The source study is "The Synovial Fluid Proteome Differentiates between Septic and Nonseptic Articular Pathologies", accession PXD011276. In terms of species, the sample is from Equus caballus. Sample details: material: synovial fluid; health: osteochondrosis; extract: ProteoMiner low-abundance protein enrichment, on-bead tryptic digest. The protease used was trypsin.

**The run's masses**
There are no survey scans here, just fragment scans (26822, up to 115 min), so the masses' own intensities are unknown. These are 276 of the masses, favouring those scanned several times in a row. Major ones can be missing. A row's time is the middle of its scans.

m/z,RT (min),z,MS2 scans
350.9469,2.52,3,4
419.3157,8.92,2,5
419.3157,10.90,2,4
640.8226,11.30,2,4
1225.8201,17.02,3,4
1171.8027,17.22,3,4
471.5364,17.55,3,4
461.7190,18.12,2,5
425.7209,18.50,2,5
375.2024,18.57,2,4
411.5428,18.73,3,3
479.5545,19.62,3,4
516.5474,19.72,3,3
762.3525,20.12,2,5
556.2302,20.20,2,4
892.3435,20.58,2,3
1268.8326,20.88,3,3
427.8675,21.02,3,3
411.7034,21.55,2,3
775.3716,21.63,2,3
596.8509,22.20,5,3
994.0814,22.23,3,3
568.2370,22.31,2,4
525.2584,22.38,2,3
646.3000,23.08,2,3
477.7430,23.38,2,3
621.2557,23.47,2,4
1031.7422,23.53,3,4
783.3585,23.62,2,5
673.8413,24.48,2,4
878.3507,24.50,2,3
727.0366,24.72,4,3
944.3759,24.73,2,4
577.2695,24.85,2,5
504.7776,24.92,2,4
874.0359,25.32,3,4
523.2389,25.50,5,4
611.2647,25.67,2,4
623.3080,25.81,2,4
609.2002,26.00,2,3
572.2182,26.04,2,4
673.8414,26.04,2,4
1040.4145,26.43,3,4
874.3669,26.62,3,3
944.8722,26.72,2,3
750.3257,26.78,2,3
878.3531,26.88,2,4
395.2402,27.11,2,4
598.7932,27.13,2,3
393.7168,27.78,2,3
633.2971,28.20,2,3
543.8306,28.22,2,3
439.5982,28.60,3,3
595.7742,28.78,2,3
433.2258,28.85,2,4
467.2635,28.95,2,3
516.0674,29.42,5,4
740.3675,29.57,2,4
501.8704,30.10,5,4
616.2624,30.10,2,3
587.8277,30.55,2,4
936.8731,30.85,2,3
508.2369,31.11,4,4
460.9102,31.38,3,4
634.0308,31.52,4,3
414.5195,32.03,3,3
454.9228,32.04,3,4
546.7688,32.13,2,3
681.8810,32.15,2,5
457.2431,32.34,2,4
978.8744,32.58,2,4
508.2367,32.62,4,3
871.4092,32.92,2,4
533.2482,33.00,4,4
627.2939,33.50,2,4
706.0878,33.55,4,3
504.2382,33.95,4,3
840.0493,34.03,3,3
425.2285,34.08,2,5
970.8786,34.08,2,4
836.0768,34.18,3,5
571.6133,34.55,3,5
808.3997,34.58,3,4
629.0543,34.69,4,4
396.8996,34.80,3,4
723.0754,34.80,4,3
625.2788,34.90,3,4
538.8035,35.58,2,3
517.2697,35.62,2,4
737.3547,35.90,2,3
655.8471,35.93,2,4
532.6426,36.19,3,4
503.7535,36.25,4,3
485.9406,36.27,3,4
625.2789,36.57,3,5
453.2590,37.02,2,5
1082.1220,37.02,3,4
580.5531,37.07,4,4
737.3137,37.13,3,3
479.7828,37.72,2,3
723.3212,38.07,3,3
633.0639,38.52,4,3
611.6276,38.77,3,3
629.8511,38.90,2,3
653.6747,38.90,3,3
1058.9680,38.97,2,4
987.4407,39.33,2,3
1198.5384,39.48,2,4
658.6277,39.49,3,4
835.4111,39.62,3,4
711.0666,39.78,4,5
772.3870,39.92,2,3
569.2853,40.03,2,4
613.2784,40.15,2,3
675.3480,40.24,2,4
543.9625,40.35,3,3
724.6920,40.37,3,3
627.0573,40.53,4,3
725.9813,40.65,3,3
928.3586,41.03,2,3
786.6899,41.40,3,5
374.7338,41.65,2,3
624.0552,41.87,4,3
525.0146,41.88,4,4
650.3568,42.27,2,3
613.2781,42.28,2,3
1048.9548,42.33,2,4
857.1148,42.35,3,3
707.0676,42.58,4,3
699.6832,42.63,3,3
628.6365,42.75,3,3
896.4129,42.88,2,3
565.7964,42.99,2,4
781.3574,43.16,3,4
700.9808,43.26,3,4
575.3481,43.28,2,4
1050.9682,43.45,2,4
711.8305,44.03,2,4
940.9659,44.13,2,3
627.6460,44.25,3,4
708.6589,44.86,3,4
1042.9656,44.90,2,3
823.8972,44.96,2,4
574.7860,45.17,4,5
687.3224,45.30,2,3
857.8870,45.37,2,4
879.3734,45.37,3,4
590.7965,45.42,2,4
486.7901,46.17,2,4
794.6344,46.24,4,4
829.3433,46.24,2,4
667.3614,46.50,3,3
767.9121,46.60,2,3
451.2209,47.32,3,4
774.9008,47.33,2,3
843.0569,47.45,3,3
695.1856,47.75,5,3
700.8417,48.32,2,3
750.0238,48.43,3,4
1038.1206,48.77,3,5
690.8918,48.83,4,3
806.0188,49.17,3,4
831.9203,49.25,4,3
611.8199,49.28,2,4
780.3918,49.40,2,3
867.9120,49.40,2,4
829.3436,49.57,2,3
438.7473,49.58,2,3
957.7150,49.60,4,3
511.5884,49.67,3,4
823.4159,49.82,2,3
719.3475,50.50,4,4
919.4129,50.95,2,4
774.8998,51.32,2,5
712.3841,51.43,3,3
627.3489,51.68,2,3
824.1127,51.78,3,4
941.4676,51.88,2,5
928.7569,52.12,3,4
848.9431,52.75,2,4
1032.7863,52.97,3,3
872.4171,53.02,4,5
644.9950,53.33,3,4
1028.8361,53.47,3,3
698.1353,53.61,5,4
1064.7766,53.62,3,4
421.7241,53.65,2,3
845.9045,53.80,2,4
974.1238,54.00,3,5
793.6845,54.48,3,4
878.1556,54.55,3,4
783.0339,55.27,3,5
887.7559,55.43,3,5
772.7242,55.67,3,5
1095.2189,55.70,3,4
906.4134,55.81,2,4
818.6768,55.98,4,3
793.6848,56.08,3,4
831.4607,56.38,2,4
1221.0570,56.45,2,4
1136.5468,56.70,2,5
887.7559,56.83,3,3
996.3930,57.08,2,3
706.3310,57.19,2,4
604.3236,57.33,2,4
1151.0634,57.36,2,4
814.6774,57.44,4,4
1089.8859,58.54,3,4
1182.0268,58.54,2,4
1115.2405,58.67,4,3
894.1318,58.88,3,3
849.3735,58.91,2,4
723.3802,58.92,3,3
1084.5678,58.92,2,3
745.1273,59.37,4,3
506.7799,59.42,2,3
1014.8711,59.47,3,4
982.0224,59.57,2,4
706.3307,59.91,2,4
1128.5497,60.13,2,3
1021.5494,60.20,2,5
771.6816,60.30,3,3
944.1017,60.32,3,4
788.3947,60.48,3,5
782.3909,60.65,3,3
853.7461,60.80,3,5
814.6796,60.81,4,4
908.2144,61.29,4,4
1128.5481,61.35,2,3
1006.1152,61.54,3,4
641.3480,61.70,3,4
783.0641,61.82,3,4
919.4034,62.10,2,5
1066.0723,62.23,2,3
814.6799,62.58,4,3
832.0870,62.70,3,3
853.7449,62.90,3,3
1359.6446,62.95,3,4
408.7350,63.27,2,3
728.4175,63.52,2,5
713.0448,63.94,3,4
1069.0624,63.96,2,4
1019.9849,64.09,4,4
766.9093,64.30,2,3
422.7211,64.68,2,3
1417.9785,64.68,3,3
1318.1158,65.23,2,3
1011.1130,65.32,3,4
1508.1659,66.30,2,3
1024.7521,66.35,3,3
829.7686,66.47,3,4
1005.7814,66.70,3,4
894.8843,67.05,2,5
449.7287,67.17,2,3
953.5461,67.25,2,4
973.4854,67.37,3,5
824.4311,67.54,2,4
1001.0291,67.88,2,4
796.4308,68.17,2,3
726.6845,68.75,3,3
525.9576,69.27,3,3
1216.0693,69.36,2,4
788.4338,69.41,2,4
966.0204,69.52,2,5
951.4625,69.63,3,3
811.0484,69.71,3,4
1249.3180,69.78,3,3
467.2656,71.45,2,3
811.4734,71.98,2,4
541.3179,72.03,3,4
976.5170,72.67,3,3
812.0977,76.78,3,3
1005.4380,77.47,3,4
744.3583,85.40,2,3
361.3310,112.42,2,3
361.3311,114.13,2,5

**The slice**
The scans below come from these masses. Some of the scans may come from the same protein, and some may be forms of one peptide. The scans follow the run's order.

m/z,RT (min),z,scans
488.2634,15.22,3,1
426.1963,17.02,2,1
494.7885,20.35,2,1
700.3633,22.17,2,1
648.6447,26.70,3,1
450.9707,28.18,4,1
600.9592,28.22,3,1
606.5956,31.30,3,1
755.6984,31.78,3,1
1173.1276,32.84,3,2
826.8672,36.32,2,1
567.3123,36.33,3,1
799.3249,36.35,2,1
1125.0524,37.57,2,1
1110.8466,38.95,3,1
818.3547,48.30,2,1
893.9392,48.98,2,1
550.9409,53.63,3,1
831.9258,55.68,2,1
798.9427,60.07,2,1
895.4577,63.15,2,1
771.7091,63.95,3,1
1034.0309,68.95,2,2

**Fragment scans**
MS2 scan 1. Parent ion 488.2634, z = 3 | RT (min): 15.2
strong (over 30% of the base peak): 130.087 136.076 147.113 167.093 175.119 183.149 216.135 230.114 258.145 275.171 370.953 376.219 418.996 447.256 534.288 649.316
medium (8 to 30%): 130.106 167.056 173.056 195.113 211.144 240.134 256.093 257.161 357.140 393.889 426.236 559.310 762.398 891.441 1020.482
Ion assignments:
- y1 +K, 147.113
- y2 +Q, 275.171
- y3 +T, 376.219
- y4 +A, 447.256
- y5 +S, 534.288
- y6 +D, 649.316
- y7 +I, 762.398
- y8 +E, 891.441
- y9 +E, 1020.482
- y1-NH3, 130.087
- y2-H2O, 257.161
- y2-NH3, 258.145
- b2-NH3, 211.144
- internal SK, 216.135
- internal TQ, 230.114
Interpretation: KVSKEEIDSATQK - 99%

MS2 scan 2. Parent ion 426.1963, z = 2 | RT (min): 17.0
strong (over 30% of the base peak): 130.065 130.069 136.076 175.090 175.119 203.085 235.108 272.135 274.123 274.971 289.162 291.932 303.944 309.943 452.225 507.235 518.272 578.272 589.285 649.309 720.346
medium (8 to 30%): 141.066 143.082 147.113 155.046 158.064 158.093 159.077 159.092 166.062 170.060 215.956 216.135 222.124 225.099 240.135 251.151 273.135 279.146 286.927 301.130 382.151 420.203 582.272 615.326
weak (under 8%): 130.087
Ion assignments:
- y1 +R, 175.119
- y2 +N, 289.162
- y3 +M, 420.203
- y4 +S, 507.235
- y5 +A, 578.272
- y6 +A, 649.309
- y7 +A, 720.346
- b2 +MA, 203.085
- b3 +A, 274.123
- y1-NH3, 158.093
- y2-NH3, 272.135
- a2, 175.090
- internal AS-H2O, 141.066
- internal AA, 143.082
- internal AS, 159.077
Interpretation: MAAASMNR - 99%

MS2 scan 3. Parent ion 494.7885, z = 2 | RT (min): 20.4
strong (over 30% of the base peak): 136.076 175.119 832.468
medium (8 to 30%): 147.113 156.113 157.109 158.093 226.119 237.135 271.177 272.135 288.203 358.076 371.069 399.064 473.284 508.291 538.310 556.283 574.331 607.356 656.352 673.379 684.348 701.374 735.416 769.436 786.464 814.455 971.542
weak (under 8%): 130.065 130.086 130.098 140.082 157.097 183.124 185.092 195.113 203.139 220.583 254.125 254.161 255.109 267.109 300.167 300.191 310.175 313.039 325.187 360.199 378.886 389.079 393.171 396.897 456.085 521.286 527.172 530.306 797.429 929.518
Ion assignments:
- y1 +R, 175.119
- y2 +I, 288.203
- y4 +GY, 508.291
- y5 +V, 607.356
- y6 +Q, 735.416
- y7 +P, 832.468
- b2 +RP, 254.161
- b5 +QVG, 538.310
- b6 +Y, 701.374
- b7 +I, 814.455
- y1-H2O, 157.109
- y1-NH3, 158.093
- y2-NH3, 271.177
- b2-NH3, 237.135
- b5-NH3, 521.286
- b6-NH3, 684.348
- b7-NH3, 797.429
- a6, 673.379
- a7, 786.464
- internal VG, 157.097
- internal PQ, 226.119
- internal PQV, 325.187
- imm. Y, 136.076
Interpretation: RPQVGYIR - 99%

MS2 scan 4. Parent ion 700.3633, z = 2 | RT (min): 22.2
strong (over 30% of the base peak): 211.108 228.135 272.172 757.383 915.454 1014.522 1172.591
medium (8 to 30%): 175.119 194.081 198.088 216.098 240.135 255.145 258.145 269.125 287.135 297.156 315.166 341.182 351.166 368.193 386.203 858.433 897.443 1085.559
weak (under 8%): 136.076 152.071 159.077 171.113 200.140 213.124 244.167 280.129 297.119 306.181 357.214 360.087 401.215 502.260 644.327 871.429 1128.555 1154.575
Ion assignments:
- y1 +R, 175.119
- y2 +P, 272.172
- y3 +E, 401.215
- y4 +T, 502.260
- y7 +GPT, 757.383
- y8 +T, 858.433
- y9 +G, 915.454
- y10 +V, 1014.522
- y11 +A, 1085.559
- y12 +S, 1172.591
- b2 +VQ, 228.135
- b3 +S, 315.166
- b4 +A, 386.203
- b12, 1128.555
- y2-NH3, 255.145
- y9-H2O, 897.443
- y12-H2O, 1154.575
- b2-NH3, 211.108
- b3-H2O, 297.156
- b4-H2O, 368.193
- a2, 200.140
- internal SA, 159.077
- internal AV, 171.113
- internal QS-H2O, 198.088
- internal QS, 216.098
- internal SAV-H2O, 240.135
- internal SAV, 258.145
- internal QSA-H2O, 269.125
- internal QSA, 287.135
Interpretation: VQSAVGTGPTTEPR - 99%

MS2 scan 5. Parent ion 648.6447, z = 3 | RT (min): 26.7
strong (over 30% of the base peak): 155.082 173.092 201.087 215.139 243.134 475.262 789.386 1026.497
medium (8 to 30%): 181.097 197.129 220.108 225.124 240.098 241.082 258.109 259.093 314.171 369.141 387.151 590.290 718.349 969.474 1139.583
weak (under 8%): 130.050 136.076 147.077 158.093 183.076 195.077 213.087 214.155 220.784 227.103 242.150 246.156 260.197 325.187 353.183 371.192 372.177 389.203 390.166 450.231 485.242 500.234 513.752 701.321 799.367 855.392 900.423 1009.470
Ion assignments:
- y2 +AR, 246.156
- y4 +TQ, 475.262
- y5 +D, 590.290
- y6 +Q, 718.349
- y7 +A, 789.386
- b2 +(cam)-AE, 258.109
- b3 +L, 371.192
- b4 +E, 500.234
- y1-NH3, 158.093
- y6-NH3, 701.321
- b2-H2O, 240.098
- b3-H2O, 353.183
- internal EEQ-H2O, 369.141
- internal ELE, 372.177
- internal EEQ, 387.151
Interpretation: (cam)-AELEEQLGPMAQDTQAR - 60%; alternatively AE(cam)LEEQLGPMAQDTQAR - 10%; alternatively anything else - 30%

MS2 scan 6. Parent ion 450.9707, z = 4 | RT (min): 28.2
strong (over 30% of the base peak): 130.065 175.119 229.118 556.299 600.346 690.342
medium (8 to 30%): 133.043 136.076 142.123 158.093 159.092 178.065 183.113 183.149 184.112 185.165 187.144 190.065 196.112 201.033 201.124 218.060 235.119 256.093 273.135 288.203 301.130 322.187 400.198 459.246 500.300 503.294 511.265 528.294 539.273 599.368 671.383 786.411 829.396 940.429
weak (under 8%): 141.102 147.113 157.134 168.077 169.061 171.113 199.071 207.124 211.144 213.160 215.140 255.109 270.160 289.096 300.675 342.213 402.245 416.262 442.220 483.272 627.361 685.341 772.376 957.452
Ion assignments:
- y1 +R, 175.119
- y2 +F, 322.187
- y3 +H, 459.246
- y4 +P, 556.299
- y5 +E, 685.341
- y5 3+, 229.118
- y6 +S, 772.376
- y7 +G, 829.396
- y8 +Q, 957.452
- b3 +KVN, 342.213
- b4 +W, 528.294
- b5 +V, 627.361
- y1-NH3, 158.093
- y3-NH3, 442.220
- y4-NH3, 539.273
- y8-NH3, 940.429
- b2-NH3, 211.144
- b4-NH3, 511.265
- a4, 500.300
- a5, 599.368
- internal GC(cam)-CO, 190.065
- internal PH-CO, 207.124
- internal GC(cam), 218.060
- internal PH, 235.119
- internal NW-CO, 273.135
- internal C(cam)Q, 289.096
- internal NW, 301.130
- internal VNW, 400.198
- imm. C(cam), 133.043
- imm. W, 159.092
Interpretation: KVNWVGC(cam)QGSEPHFR - 99%
Looks chimeric with: LDAPTNLR, charge 2, m/z 450.25; its peaks: y2 288.203, y3 402.245, y4 503.294, y5 600.346, y6 671.383, y7 786.411

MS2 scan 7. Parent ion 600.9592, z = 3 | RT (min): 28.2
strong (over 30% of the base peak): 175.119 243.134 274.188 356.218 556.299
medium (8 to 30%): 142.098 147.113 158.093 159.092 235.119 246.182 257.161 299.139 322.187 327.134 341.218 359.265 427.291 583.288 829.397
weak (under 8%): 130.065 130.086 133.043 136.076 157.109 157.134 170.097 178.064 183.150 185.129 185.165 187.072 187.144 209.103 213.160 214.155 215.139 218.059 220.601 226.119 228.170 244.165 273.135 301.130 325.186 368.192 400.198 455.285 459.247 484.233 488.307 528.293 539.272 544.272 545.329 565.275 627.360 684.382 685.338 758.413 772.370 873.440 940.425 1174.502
The same neutral mass as scan 6, at another charge and at about the same time. Recurring here: scan 6's b5, y1, y2, y3, y4, y5, y6 and y7.
Ion assignments:
- y1 +R, 175.119
- y2 +F, 322.187
- y3 +H, 459.247
- y4 +P, 556.299
- y5 +E, 685.338
- y6 +S, 772.370
- y7 +G, 829.397
- y10 +GC(cam)Q, 1174.502
- b2 +KV, 228.170
- b4 +NW, 528.293
- b5 +V, 627.360
- b6 +G, 684.382
- y1-H2O, 157.109
- y1-NH3, 158.093
- y4-NH3, 539.272
- y8-NH3, 940.425
- b3-NH3, 325.186
- internal VNW, 400.198
- imm. C(cam), 133.043
- imm. W, 159.092
Interpretation: KVNWVGC(cam)QGSEPHFR - 99%

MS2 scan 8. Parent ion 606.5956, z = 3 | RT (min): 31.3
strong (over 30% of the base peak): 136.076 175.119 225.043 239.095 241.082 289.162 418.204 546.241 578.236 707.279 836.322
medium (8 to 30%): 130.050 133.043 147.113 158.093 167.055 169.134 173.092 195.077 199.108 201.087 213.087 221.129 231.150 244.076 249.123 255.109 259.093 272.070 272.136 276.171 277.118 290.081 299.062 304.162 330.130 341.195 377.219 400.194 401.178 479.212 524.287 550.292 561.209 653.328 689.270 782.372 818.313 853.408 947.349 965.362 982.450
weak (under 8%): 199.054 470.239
Ion assignments:
- y1 +R, 175.119
- y2 +N, 289.162
- y3 +E, 418.204
- y4 +C(cam), 578.236
- y5 +E, 707.279
- y6 +E, 836.322
- y7 +E, 965.362
- b2 +KF, 276.171
- b3 +T, 377.219
- b4 +F, 524.287
- b5 +E, 653.328
- b6 +E, 782.372
- b7 +A, 853.408
- b8 +E, 982.450
- y1-NH3, 158.093
- y2-NH3, 272.136
- y3-H2O, 400.194
- y3-NH3, 401.178
- y4-NH3, 561.209
- y5-H2O, 689.270
- y6-H2O, 818.313
- y7-H2O, 947.349
- internal EA-CO, 173.092
- internal EA, 201.087
- internal FT-CO, 221.129
- internal EE-H2O, 241.082
- internal FT, 249.123
- internal EE, 259.093
- internal EC(cam)-H2O, 272.070
- internal FE, 277.118
- internal EC(cam), 290.081
- internal EEA, 330.130
- imm. C(cam), 133.043
Interpretation: KFTFEEAEEEC(cam)ENR - 99%

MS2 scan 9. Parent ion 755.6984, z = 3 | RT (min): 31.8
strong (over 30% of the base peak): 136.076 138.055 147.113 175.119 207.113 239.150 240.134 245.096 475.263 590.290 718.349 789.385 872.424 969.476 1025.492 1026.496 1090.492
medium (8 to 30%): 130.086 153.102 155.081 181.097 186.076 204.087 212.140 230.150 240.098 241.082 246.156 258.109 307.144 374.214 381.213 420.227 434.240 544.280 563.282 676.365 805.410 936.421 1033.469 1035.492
Ion assignments:
- y1 +R, 175.119
- y2 +A, 246.156
- y3 +Q, 374.214
- y4 +T, 475.263
- y5 +D, 590.290
- y6 +Q, 718.349
- y7 +A, 789.385
- y8 +M(ox), 936.421
- y9 +P, 1033.469
- y10 +G, 1090.492
- b4, 434.240
- b5 +E, 563.282
- b6 +L, 676.365
- b7 +E, 805.410
- y8-CH4SO, 872.424
- y9-CH4SO, 969.476
- y10-CH4SO, 1026.496
- a2, 207.113
- internal GP, 155.081
- internal EQ-H2O, 240.098
- internal PM(ox), 245.096
- internal EQ, 258.109
- imm. Y, 136.076
Interpretation: AYKAELEEQLGPM(ox)AQDTQAR - 99%

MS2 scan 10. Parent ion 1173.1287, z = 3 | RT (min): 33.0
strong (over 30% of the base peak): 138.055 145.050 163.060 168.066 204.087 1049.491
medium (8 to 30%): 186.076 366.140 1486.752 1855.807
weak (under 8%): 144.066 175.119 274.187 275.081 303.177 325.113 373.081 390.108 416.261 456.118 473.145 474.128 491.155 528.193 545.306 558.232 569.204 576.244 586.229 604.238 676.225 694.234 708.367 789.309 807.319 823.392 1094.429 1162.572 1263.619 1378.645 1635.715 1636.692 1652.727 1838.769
Ion assignments:
- y1 +R, 175.119
- y2 +Q, 303.177
- y3 +I, 416.261
- y4 +E, 545.306
- y5 +Y, 708.367
- y6 +D, 823.392
- y8 +PE, 1049.491
- y9 +I, 1162.572
- y10 +T, 1263.619
- y11 +D, 1378.645
- b2 +C(cam)N, 275.081
- b3 +D, 390.108
- b4 +T, 491.155
- b5 +I, 604.238
- b3-NH3, 373.081
- b4-H2O, 473.145
- b4-NH3, 474.128
- b5-H2O, 586.229
- a5, 576.244
- HexNAc fragment, 138.055
- HexNAc fragment, 144.066
- HexNAc-2H2O, 168.066
- HexNAc-H2O, 186.076
- HexNAc, 204.087
- HexHexNAc, 366.140
- Hex2HexNAc, 528.193
- Y0, 1652.727
- Y1, 1855.807
Interpretation: C(cam)N(HexNAc2Hex9)DTIPEDYEIQR - 90%

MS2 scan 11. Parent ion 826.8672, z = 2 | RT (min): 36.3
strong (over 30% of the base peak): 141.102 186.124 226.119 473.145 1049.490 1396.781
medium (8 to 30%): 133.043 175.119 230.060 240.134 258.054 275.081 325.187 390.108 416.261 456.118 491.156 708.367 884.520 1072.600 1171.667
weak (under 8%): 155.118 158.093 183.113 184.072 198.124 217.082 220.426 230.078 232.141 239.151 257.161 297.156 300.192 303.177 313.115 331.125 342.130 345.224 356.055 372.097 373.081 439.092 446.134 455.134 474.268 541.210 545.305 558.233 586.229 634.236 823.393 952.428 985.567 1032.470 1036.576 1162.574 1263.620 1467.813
Ion assignments:
- y1 +R, 175.119
- y2 +Q, 303.177
- y3 +I, 416.261
- y4 +E, 545.305
- y5 +Y, 708.367
- y6 +D, 823.393
- y7 +E, 952.428
- y8 +P, 1049.490
- y9 +I, 1162.574
- y10 +T, 1263.620
- b2 +C(cam)N, 275.081
- b3 +D, 390.108
- b4 +T, 491.156
- y1-NH3, 158.093
- y8-NH3, 1032.470
- b2-NH3, 258.054
- b3-H2O, 372.097
- b3-NH3, 373.081
- b4-H2O, 473.145
- b5-H2O, 586.229
- a1, 133.043
- internal DT, 217.082
- internal ND, 230.078
- internal NDT-H2O, 313.115
- internal NDT, 331.125
- internal PED, 342.130
- internal PEDYE, 634.236
Interpretation: C(cam)NDTIPEDYEIQR - 99%

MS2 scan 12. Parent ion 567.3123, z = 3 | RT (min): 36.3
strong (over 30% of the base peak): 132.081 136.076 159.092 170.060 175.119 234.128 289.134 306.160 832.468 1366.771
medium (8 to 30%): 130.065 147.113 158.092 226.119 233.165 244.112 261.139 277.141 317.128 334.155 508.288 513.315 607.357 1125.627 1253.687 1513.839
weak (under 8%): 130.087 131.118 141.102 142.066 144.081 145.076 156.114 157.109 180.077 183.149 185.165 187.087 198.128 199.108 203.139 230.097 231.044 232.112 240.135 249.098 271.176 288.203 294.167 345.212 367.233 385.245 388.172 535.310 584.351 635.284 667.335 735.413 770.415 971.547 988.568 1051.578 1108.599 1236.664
Relative to scan 3, the neutral mass is about 711.35 Da heavier. The peaks in common include that scan's y1, y2, y4, y5, y6 and y7.
Ion assignments:
- y1 +R, 175.119
- y2 +I, 288.203
- y4 +GY, 508.288
- y5 +V, 607.357
- y6 +Q, 735.413
- y7 +P, 832.468
- y8 +R, 988.568
- y9 +H, 1125.627
- y10 +Q, 1253.687
- y11 +L, 1366.771
- y12 +F, 1513.839
- b2 +WF, 334.155
- y1-H2O, 157.109
- y1-NH3, 158.092
- y2-NH3, 271.176
- y8-NH3, 971.547
- y9-NH3, 1108.599
- y10-NH3, 1236.664
- a2, 306.160
- internal PQ, 226.119
- internal HR, 294.167
- internal LQHR, 535.310
- imm. Y, 136.076
- imm. W, 159.092
Interpretation: WFLQHRPQVGYIR - 99%

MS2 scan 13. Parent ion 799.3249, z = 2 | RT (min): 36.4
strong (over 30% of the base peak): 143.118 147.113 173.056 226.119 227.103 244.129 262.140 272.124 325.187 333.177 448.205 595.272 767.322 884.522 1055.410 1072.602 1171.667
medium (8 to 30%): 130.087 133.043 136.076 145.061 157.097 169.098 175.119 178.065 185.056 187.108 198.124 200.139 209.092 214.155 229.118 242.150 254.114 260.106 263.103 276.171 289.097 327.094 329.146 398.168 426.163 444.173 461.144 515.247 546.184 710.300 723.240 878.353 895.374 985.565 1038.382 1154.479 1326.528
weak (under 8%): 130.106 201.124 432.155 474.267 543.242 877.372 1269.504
Ion assignments:
- y1 +K, 147.113
- y2 +D, 262.140
- y3 +A, 333.177
- y4 +D, 448.205
- y5 +F, 595.272
- y6 +D, 710.300
- y7 +G, 767.322
- y8 +Q, 895.374
- y9 +C(cam), 1055.410
- y10 +V, 1154.479
- y11 +D, 1269.504
- y12 +G, 1326.528
- b2 +DG, 173.056
- b3 +V, 272.124
- b4 +G, 329.146
- b5 +D, 444.173
- b6 +V, 543.242
- y1-NH3, 130.087
- y8-H2O, 877.372
- y8-NH3, 878.353
- y9-NH3, 1038.382
- b3-H2O, 254.114
- b5-H2O, 426.163
- a2, 145.061
- a3, 244.129
- a6, 515.247
- internal GV, 157.097
- internal VC(cam), 260.106
- internal DF, 263.103
- internal C(cam)Q, 289.097
- internal GDVC(cam), 432.155
- internal C(cam)QGD, 461.144
- imm. C(cam), 133.043
Interpretation: DGVGDVC(cam)QGDFDADK - 99%
Looks chimeric with: KAPQVSTPTLVEIGR, charge 2, m/z 798.46; its peaks: y1 175.119, b2 200.139, y4 474.267, y8 884.522, y9 985.565, y10 1072.602, y11 1171.667

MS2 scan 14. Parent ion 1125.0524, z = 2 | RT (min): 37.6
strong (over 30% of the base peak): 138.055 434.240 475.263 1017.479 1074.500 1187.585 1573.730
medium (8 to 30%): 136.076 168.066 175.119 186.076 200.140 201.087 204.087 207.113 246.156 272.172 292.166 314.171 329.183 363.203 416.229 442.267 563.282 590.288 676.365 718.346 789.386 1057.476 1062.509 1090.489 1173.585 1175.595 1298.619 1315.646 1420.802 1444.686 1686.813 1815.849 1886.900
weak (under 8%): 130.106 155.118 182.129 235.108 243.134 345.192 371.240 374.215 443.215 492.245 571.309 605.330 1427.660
Relative to scan 9, this peptide measures about 15.98 Da lighter. Shared peaks include that scan's b6, y1, y2, y3, y4, y5, y6 and y7. Shifted by that mass: scan 9's y9 to 1017.479, y10 to 1074.500.
Ion assignments:
- y1 +R, 175.119
- y2 +A, 246.156
- y3 +Q, 374.215
- y4 +T, 475.263
- y5 +D, 590.288
- y6 +Q, 718.346
- y7 +A, 789.386
- y9 +PM, 1017.479
- y10 +G, 1074.500
- y11 +L, 1187.585
- y12 +Q, 1315.646
- y13 +E, 1444.686
- y14 +E, 1573.730
- y15 +L, 1686.813
- y16 +E, 1815.849
- y17 +A, 1886.900
- b2 +AY, 235.108
- b3 +K, 363.203
- b4 +A, 434.240
- b5 +E, 563.282
- b6 +L, 676.365
- b9 +EEQ, 1062.509
- b10 +L, 1175.595
- y10-NH3, 1057.476
- y12-NH3, 1298.619
- y13-NH3, 1427.660
- b3-H2O, 345.192
- b4-H2O, 416.229
- a2, 207.113
- internal KA, 200.140
- internal AE, 201.087
- internal EL, 243.134
- internal YK, 292.166
- internal AEL, 314.171
- internal KAE, 329.183
- internal KAEL, 442.267
- internal AELE, 443.215
- internal YKAE, 492.245
- imm. Y, 136.076
Interpretation: AYKAELEEQLGPMAQDTQAR - 99%

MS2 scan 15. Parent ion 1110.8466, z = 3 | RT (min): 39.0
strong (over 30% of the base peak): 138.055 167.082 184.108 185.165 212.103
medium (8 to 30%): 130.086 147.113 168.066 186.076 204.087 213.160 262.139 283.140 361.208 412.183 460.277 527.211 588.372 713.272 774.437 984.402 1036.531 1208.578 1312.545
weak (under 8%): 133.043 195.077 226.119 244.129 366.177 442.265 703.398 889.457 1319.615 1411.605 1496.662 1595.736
Ion assignments:
- y1 +K, 147.113
- y2 +D, 262.139
- y3 +V, 361.208
- y4 +V, 460.277
- y5 +K, 588.372
- y6 +D, 703.398
- y7 +A, 774.437
- y8 +D, 889.457
- y9 +F, 1036.531
- y11 +GD, 1208.578
- y13 +C(cam)Q, 1496.662
- y14 +V, 1595.736
- b2 +LV, 213.160
- y1-NH3, 130.086
- y2-H2O, 244.129
- y4-H2O, 442.265
- y12-NH3, 1319.615
- a2, 185.165
- internal PN-CO, 184.108
- internal PN, 212.103
- internal PGQ, 283.140
- internal PNPG, 366.177
- internal PGQE, 412.183
- internal PGQED, 527.211
- imm. C(cam), 133.043
Interpretation: LVPNPGQEDADRDGVGDVC(cam)QGDFDADKVVDK - 90%

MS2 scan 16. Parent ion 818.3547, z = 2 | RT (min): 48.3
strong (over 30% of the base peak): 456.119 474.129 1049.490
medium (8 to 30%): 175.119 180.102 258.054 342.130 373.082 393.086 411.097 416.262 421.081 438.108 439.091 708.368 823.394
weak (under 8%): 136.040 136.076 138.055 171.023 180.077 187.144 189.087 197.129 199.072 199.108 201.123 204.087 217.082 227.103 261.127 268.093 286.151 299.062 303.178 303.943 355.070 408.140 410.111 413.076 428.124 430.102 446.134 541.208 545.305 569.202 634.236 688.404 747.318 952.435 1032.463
Against scan 11, the neutral mass is about 17.03 Da lighter. The peaks in common include scan 11's y1, y2, y3, y4, y5, y6, y7 and y8. Moved by the same mass: scan 11's b2 to 258.054, b3 to 373.082, b4 to 474.129.
Ion assignments:
- y1 +R, 175.119
- y2 +Q, 303.178
- y3 +I, 416.262
- y4 +E, 545.305
- y5 +Y, 708.368
- y6 +D, 823.394
- y7 +E, 952.435
- y8 +P, 1049.490
- b2 +C(cam)N(-nh3), 258.054
- b3 +D, 373.082
- b4 +T, 474.129
- y2-NH3, 286.151
- y8-NH3, 1032.463
- b3-H2O, 355.070
- b4-H2O, 456.119
- b5-H2O, 569.202
- a4, 446.134
- internal DT-CO, 189.087
- internal DT-H2O, 199.072
- internal PE-CO, 199.108
- internal DT, 217.082
- internal PE, 227.103
- internal PED, 342.130
- internal EDY, 408.140
- internal PEDYE, 634.236
- internal PEDYEI, 747.318
- imm. Y, 136.076
Interpretation: C(cam)N(-nh3)DTIPEDYEIQR - 75%; alternatively anything else - 25%

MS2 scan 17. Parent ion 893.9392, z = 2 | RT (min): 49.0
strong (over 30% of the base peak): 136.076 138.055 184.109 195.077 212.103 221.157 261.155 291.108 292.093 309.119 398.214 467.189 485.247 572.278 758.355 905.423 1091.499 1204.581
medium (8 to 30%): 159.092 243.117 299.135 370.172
Ion assignments:
- y2 +NK, 261.155
- y3 +H, 398.214
- y4 +S, 485.247
- y5 +S, 572.278
- y6 +W, 758.355
- y7 +F, 905.423
- y8 +W, 1091.499
- y9 +L, 1204.581
- b2 +NP, 212.103
- b2-NH3, 195.077
- b3-NH3, 309.119
- b5-NH3, 467.189
- a2, 184.109
- internal PNS, 299.135
- internal PNSA, 370.172
- imm. W, 159.092
Interpretation: NPNSAVLWFWSSHNK - 99%

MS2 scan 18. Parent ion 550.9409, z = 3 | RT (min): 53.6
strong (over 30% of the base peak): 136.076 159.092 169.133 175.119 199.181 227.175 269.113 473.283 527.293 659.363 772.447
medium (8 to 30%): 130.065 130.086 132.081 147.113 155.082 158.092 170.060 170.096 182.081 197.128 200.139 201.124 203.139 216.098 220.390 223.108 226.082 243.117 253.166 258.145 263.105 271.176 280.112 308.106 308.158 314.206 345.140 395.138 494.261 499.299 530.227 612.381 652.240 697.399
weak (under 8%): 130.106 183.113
Ion assignments:
- y1 +R, 175.119
- y4 +ANL, 473.283
- y5 +W, 659.363
- y6 +I, 772.447
- b2 +C(cam)F, 308.106
- b3 +S, 395.138
- b5 +QE, 652.240
- y1-NH3, 158.092
- y2-NH3, 271.176
- a2, 280.112
- internal SQE, 345.140
- imm. W, 159.092
Interpretation: C(cam)FSQENIIWANLR - 99%

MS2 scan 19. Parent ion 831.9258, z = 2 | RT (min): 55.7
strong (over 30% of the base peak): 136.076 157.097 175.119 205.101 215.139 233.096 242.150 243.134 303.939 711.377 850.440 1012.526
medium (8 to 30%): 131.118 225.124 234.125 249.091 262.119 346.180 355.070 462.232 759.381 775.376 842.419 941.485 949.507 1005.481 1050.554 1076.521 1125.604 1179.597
Ion assignments:
- y1 +R, 175.119
- y6, 759.381
- y8 +VM(ox), 1005.481
- y9 +A, 1076.521
- b2 +TM, 233.096
- b3 +L, 346.180
- y7-CH4SO, 842.419
- y8-CH4SO, 941.485
- y9-CH4SO, 1012.526
- y10-CH4SO, 1125.604
- a2, 205.101
Interpretation: TMLQIAVM(ox)PMLNER - 60%; alternatively TMLQIAVMPM(ox)LNER - 25%

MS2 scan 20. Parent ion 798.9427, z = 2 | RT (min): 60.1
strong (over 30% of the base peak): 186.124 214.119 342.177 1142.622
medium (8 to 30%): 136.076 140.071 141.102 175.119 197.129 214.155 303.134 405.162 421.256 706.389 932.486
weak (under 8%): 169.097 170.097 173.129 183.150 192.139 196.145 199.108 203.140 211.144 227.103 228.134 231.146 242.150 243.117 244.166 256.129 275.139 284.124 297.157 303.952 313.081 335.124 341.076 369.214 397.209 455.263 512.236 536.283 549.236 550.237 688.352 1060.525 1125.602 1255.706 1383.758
Ion assignments:
- y1 +R, 175.119
- y3 +FV, 421.256
- y4 +D, 536.283
- y6 +GI, 706.389
- y8 +PE, 932.486
- y10 +PL, 1142.622
- y11 +I, 1255.706
- y12 +Q, 1383.758
- b2 +(cam)-GV, 214.119
- b3 +Q, 342.177
- b4 +I, 455.263
- y10-NH3, 1125.602
- a2, 186.124
- internal IP-CO, 183.150
- internal PE-CO, 199.108
- internal IP, 211.144
- internal QI-CO, 214.155
- internal PE, 227.103
- internal VQ, 228.134
- internal QI, 242.150
- internal PEG, 284.124
- internal LPEG, 397.209
- internal PEGID, 512.236
Interpretation: (cam)-GVQIPLPEGIDFVR - 70%; alternatively anything else - 30%

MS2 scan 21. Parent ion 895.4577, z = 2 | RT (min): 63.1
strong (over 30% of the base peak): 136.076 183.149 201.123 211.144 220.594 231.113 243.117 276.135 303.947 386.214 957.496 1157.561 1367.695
Ion assignments:
- y3 +PNR, 386.214
- y8, 957.496
- y10 +AE, 1157.561
- y12 +PL, 1367.695
- b3 +GAF, 276.135
- internal PL-CO, 183.149
- internal SL, 201.123
- internal PL, 211.144
Interpretation: GAFFPLAEANWSLPNR - 90%

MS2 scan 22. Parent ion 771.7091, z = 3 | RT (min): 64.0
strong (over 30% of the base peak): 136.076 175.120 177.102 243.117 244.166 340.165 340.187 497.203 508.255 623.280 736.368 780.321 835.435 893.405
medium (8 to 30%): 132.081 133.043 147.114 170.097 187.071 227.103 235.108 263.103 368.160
Ion assignments:
- y1 +R, 175.120
- y4 +TTM, 508.255
- y5 +D, 623.280
- y6 +L, 736.368
- y7 +V, 835.435
- b2 +(cam)-FY, 368.160
- b3 +E, 497.203
- b6 +GPE, 780.321
- b7 +L, 893.405
- a1, 177.102
- a2, 340.165
- internal EG, 187.071
- internal PE, 227.103
- internal PEL, 340.187
- imm. Y, 136.076
Interpretation: (cam)-FYEGPELVADSNVVLDTTMR - 40%; alternatively anything else - 60%

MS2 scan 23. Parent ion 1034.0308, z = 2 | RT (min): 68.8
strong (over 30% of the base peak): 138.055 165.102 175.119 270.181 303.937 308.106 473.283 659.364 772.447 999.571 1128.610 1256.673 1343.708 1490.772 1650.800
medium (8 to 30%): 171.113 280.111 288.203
Relative to scan 18, this peptide measures about 416.25 Da heavier. Recurring here: that scan's y1, y4, y5 and y6.
Ion assignments:
- y1 +R, 175.119
- y2 +L, 288.203
- y4 +AN, 473.283
- y5 +W, 659.364
- y6 +I, 772.447
- y8 +NI, 999.571
- y9 +E, 1128.610
- y10 +Q, 1256.673
- y11 +S, 1343.708
- y12 +F, 1490.772
- y13 +C(cam), 1650.800
- b2 +LG, 171.113
- b3 +V, 270.181
- internal FC(cam)-CO, 280.111
- internal FC(cam), 308.106
Interpretation: LGVFC(cam)FSQENIIWANLR - 99%

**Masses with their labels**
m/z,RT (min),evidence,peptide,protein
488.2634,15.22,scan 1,KVSKEEIDSATQK,WARS1
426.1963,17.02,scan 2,MAAASMNR,QSOX1
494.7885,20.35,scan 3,RPQVGYIR,COMP
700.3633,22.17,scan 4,VQSAVGTGPTTEPR,APOE
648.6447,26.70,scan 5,(cam)-AELEEQLGPMAQDTQAR (uncertain),"APOE, if the peptide is right"
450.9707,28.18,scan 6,KVNWVGC(cam)QGSEPHFR,QSOX1
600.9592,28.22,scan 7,KVNWVGC(cam)QGSEPHFR,QSOX1
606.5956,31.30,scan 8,KFTFEEAEEEC(cam)ENR,VCAN
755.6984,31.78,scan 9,AYKAELEEQLGPM(ox)AQDTQAR,APOE
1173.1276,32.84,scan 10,C(cam)N(HexNAc2Hex9)DTIPEDYEIQR,COMP
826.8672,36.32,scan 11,C(cam)NDTIPEDYEIQR,COMP
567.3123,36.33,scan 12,WFLQHRPQVGYIR,COMP
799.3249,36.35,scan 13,DGVGDVC(cam)QGDFDADK,COMP
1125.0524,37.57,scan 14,AYKAELEEQLGPMAQDTQAR,APOE
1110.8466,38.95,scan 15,LVPNPGQEDADRDGVGDVC(cam)QGDFDADKVVDK,COMP
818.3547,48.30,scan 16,C(cam)N(-nh3)DTIPEDYEIQR (uncertain),"COMP, if the peptide is right"
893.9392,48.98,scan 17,NPNSAVLWFWSSHNK,QSOX1
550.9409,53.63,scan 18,C(cam)FSQENIIWANLR,COMP
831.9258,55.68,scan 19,TMLQIAVM(ox)PMLNER (site uncertain),PLTP
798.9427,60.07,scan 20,(cam)-GVQIPLPEGIDFVR (uncertain),"PLTP, if the peptide is right"
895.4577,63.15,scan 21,GAFFPLAEANWSLPNR,PLTP
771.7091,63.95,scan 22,(cam)-FYEGPELVADSNVVLDTTMR (only a guess),"COMP, if the peptide is right"
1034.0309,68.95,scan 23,LGVFC(cam)FSQENIIWANLR,COMP

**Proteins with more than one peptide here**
- Scans 2, 6, 7 and 17: 3 peptides of Sulfhydryl oxidase (QSOX1, A0A9L0S1K0). These scans cover residues 395-409, 467-474 and 477-491 of its 761 residues.
- Scans 3, 10, 11, 12, 13, 15, 18 and 23: 7 peptides of Cartilage oligomeric matrix protein (COMP, F6U3D3). These scans cover residues 490-520, 688-700, 726-742 and 745-757 of its 761 residues. Scans 16 and 22 may belong here too.
- Scans 4, 9 and 14: 2 peptides of Apolipoprotein E (APOE, F6VBP9). These scans cover residues 88-107 and 287-300 of its 303 residues. Scan 5 may belong here too.
- Scans 19 and 21: 2 peptides of Phospholipid transfer protein (PLTP, F7CR03). These scans cover residues 287-302 and 467-480 of its 547 residues. Scan 20 may belong here too.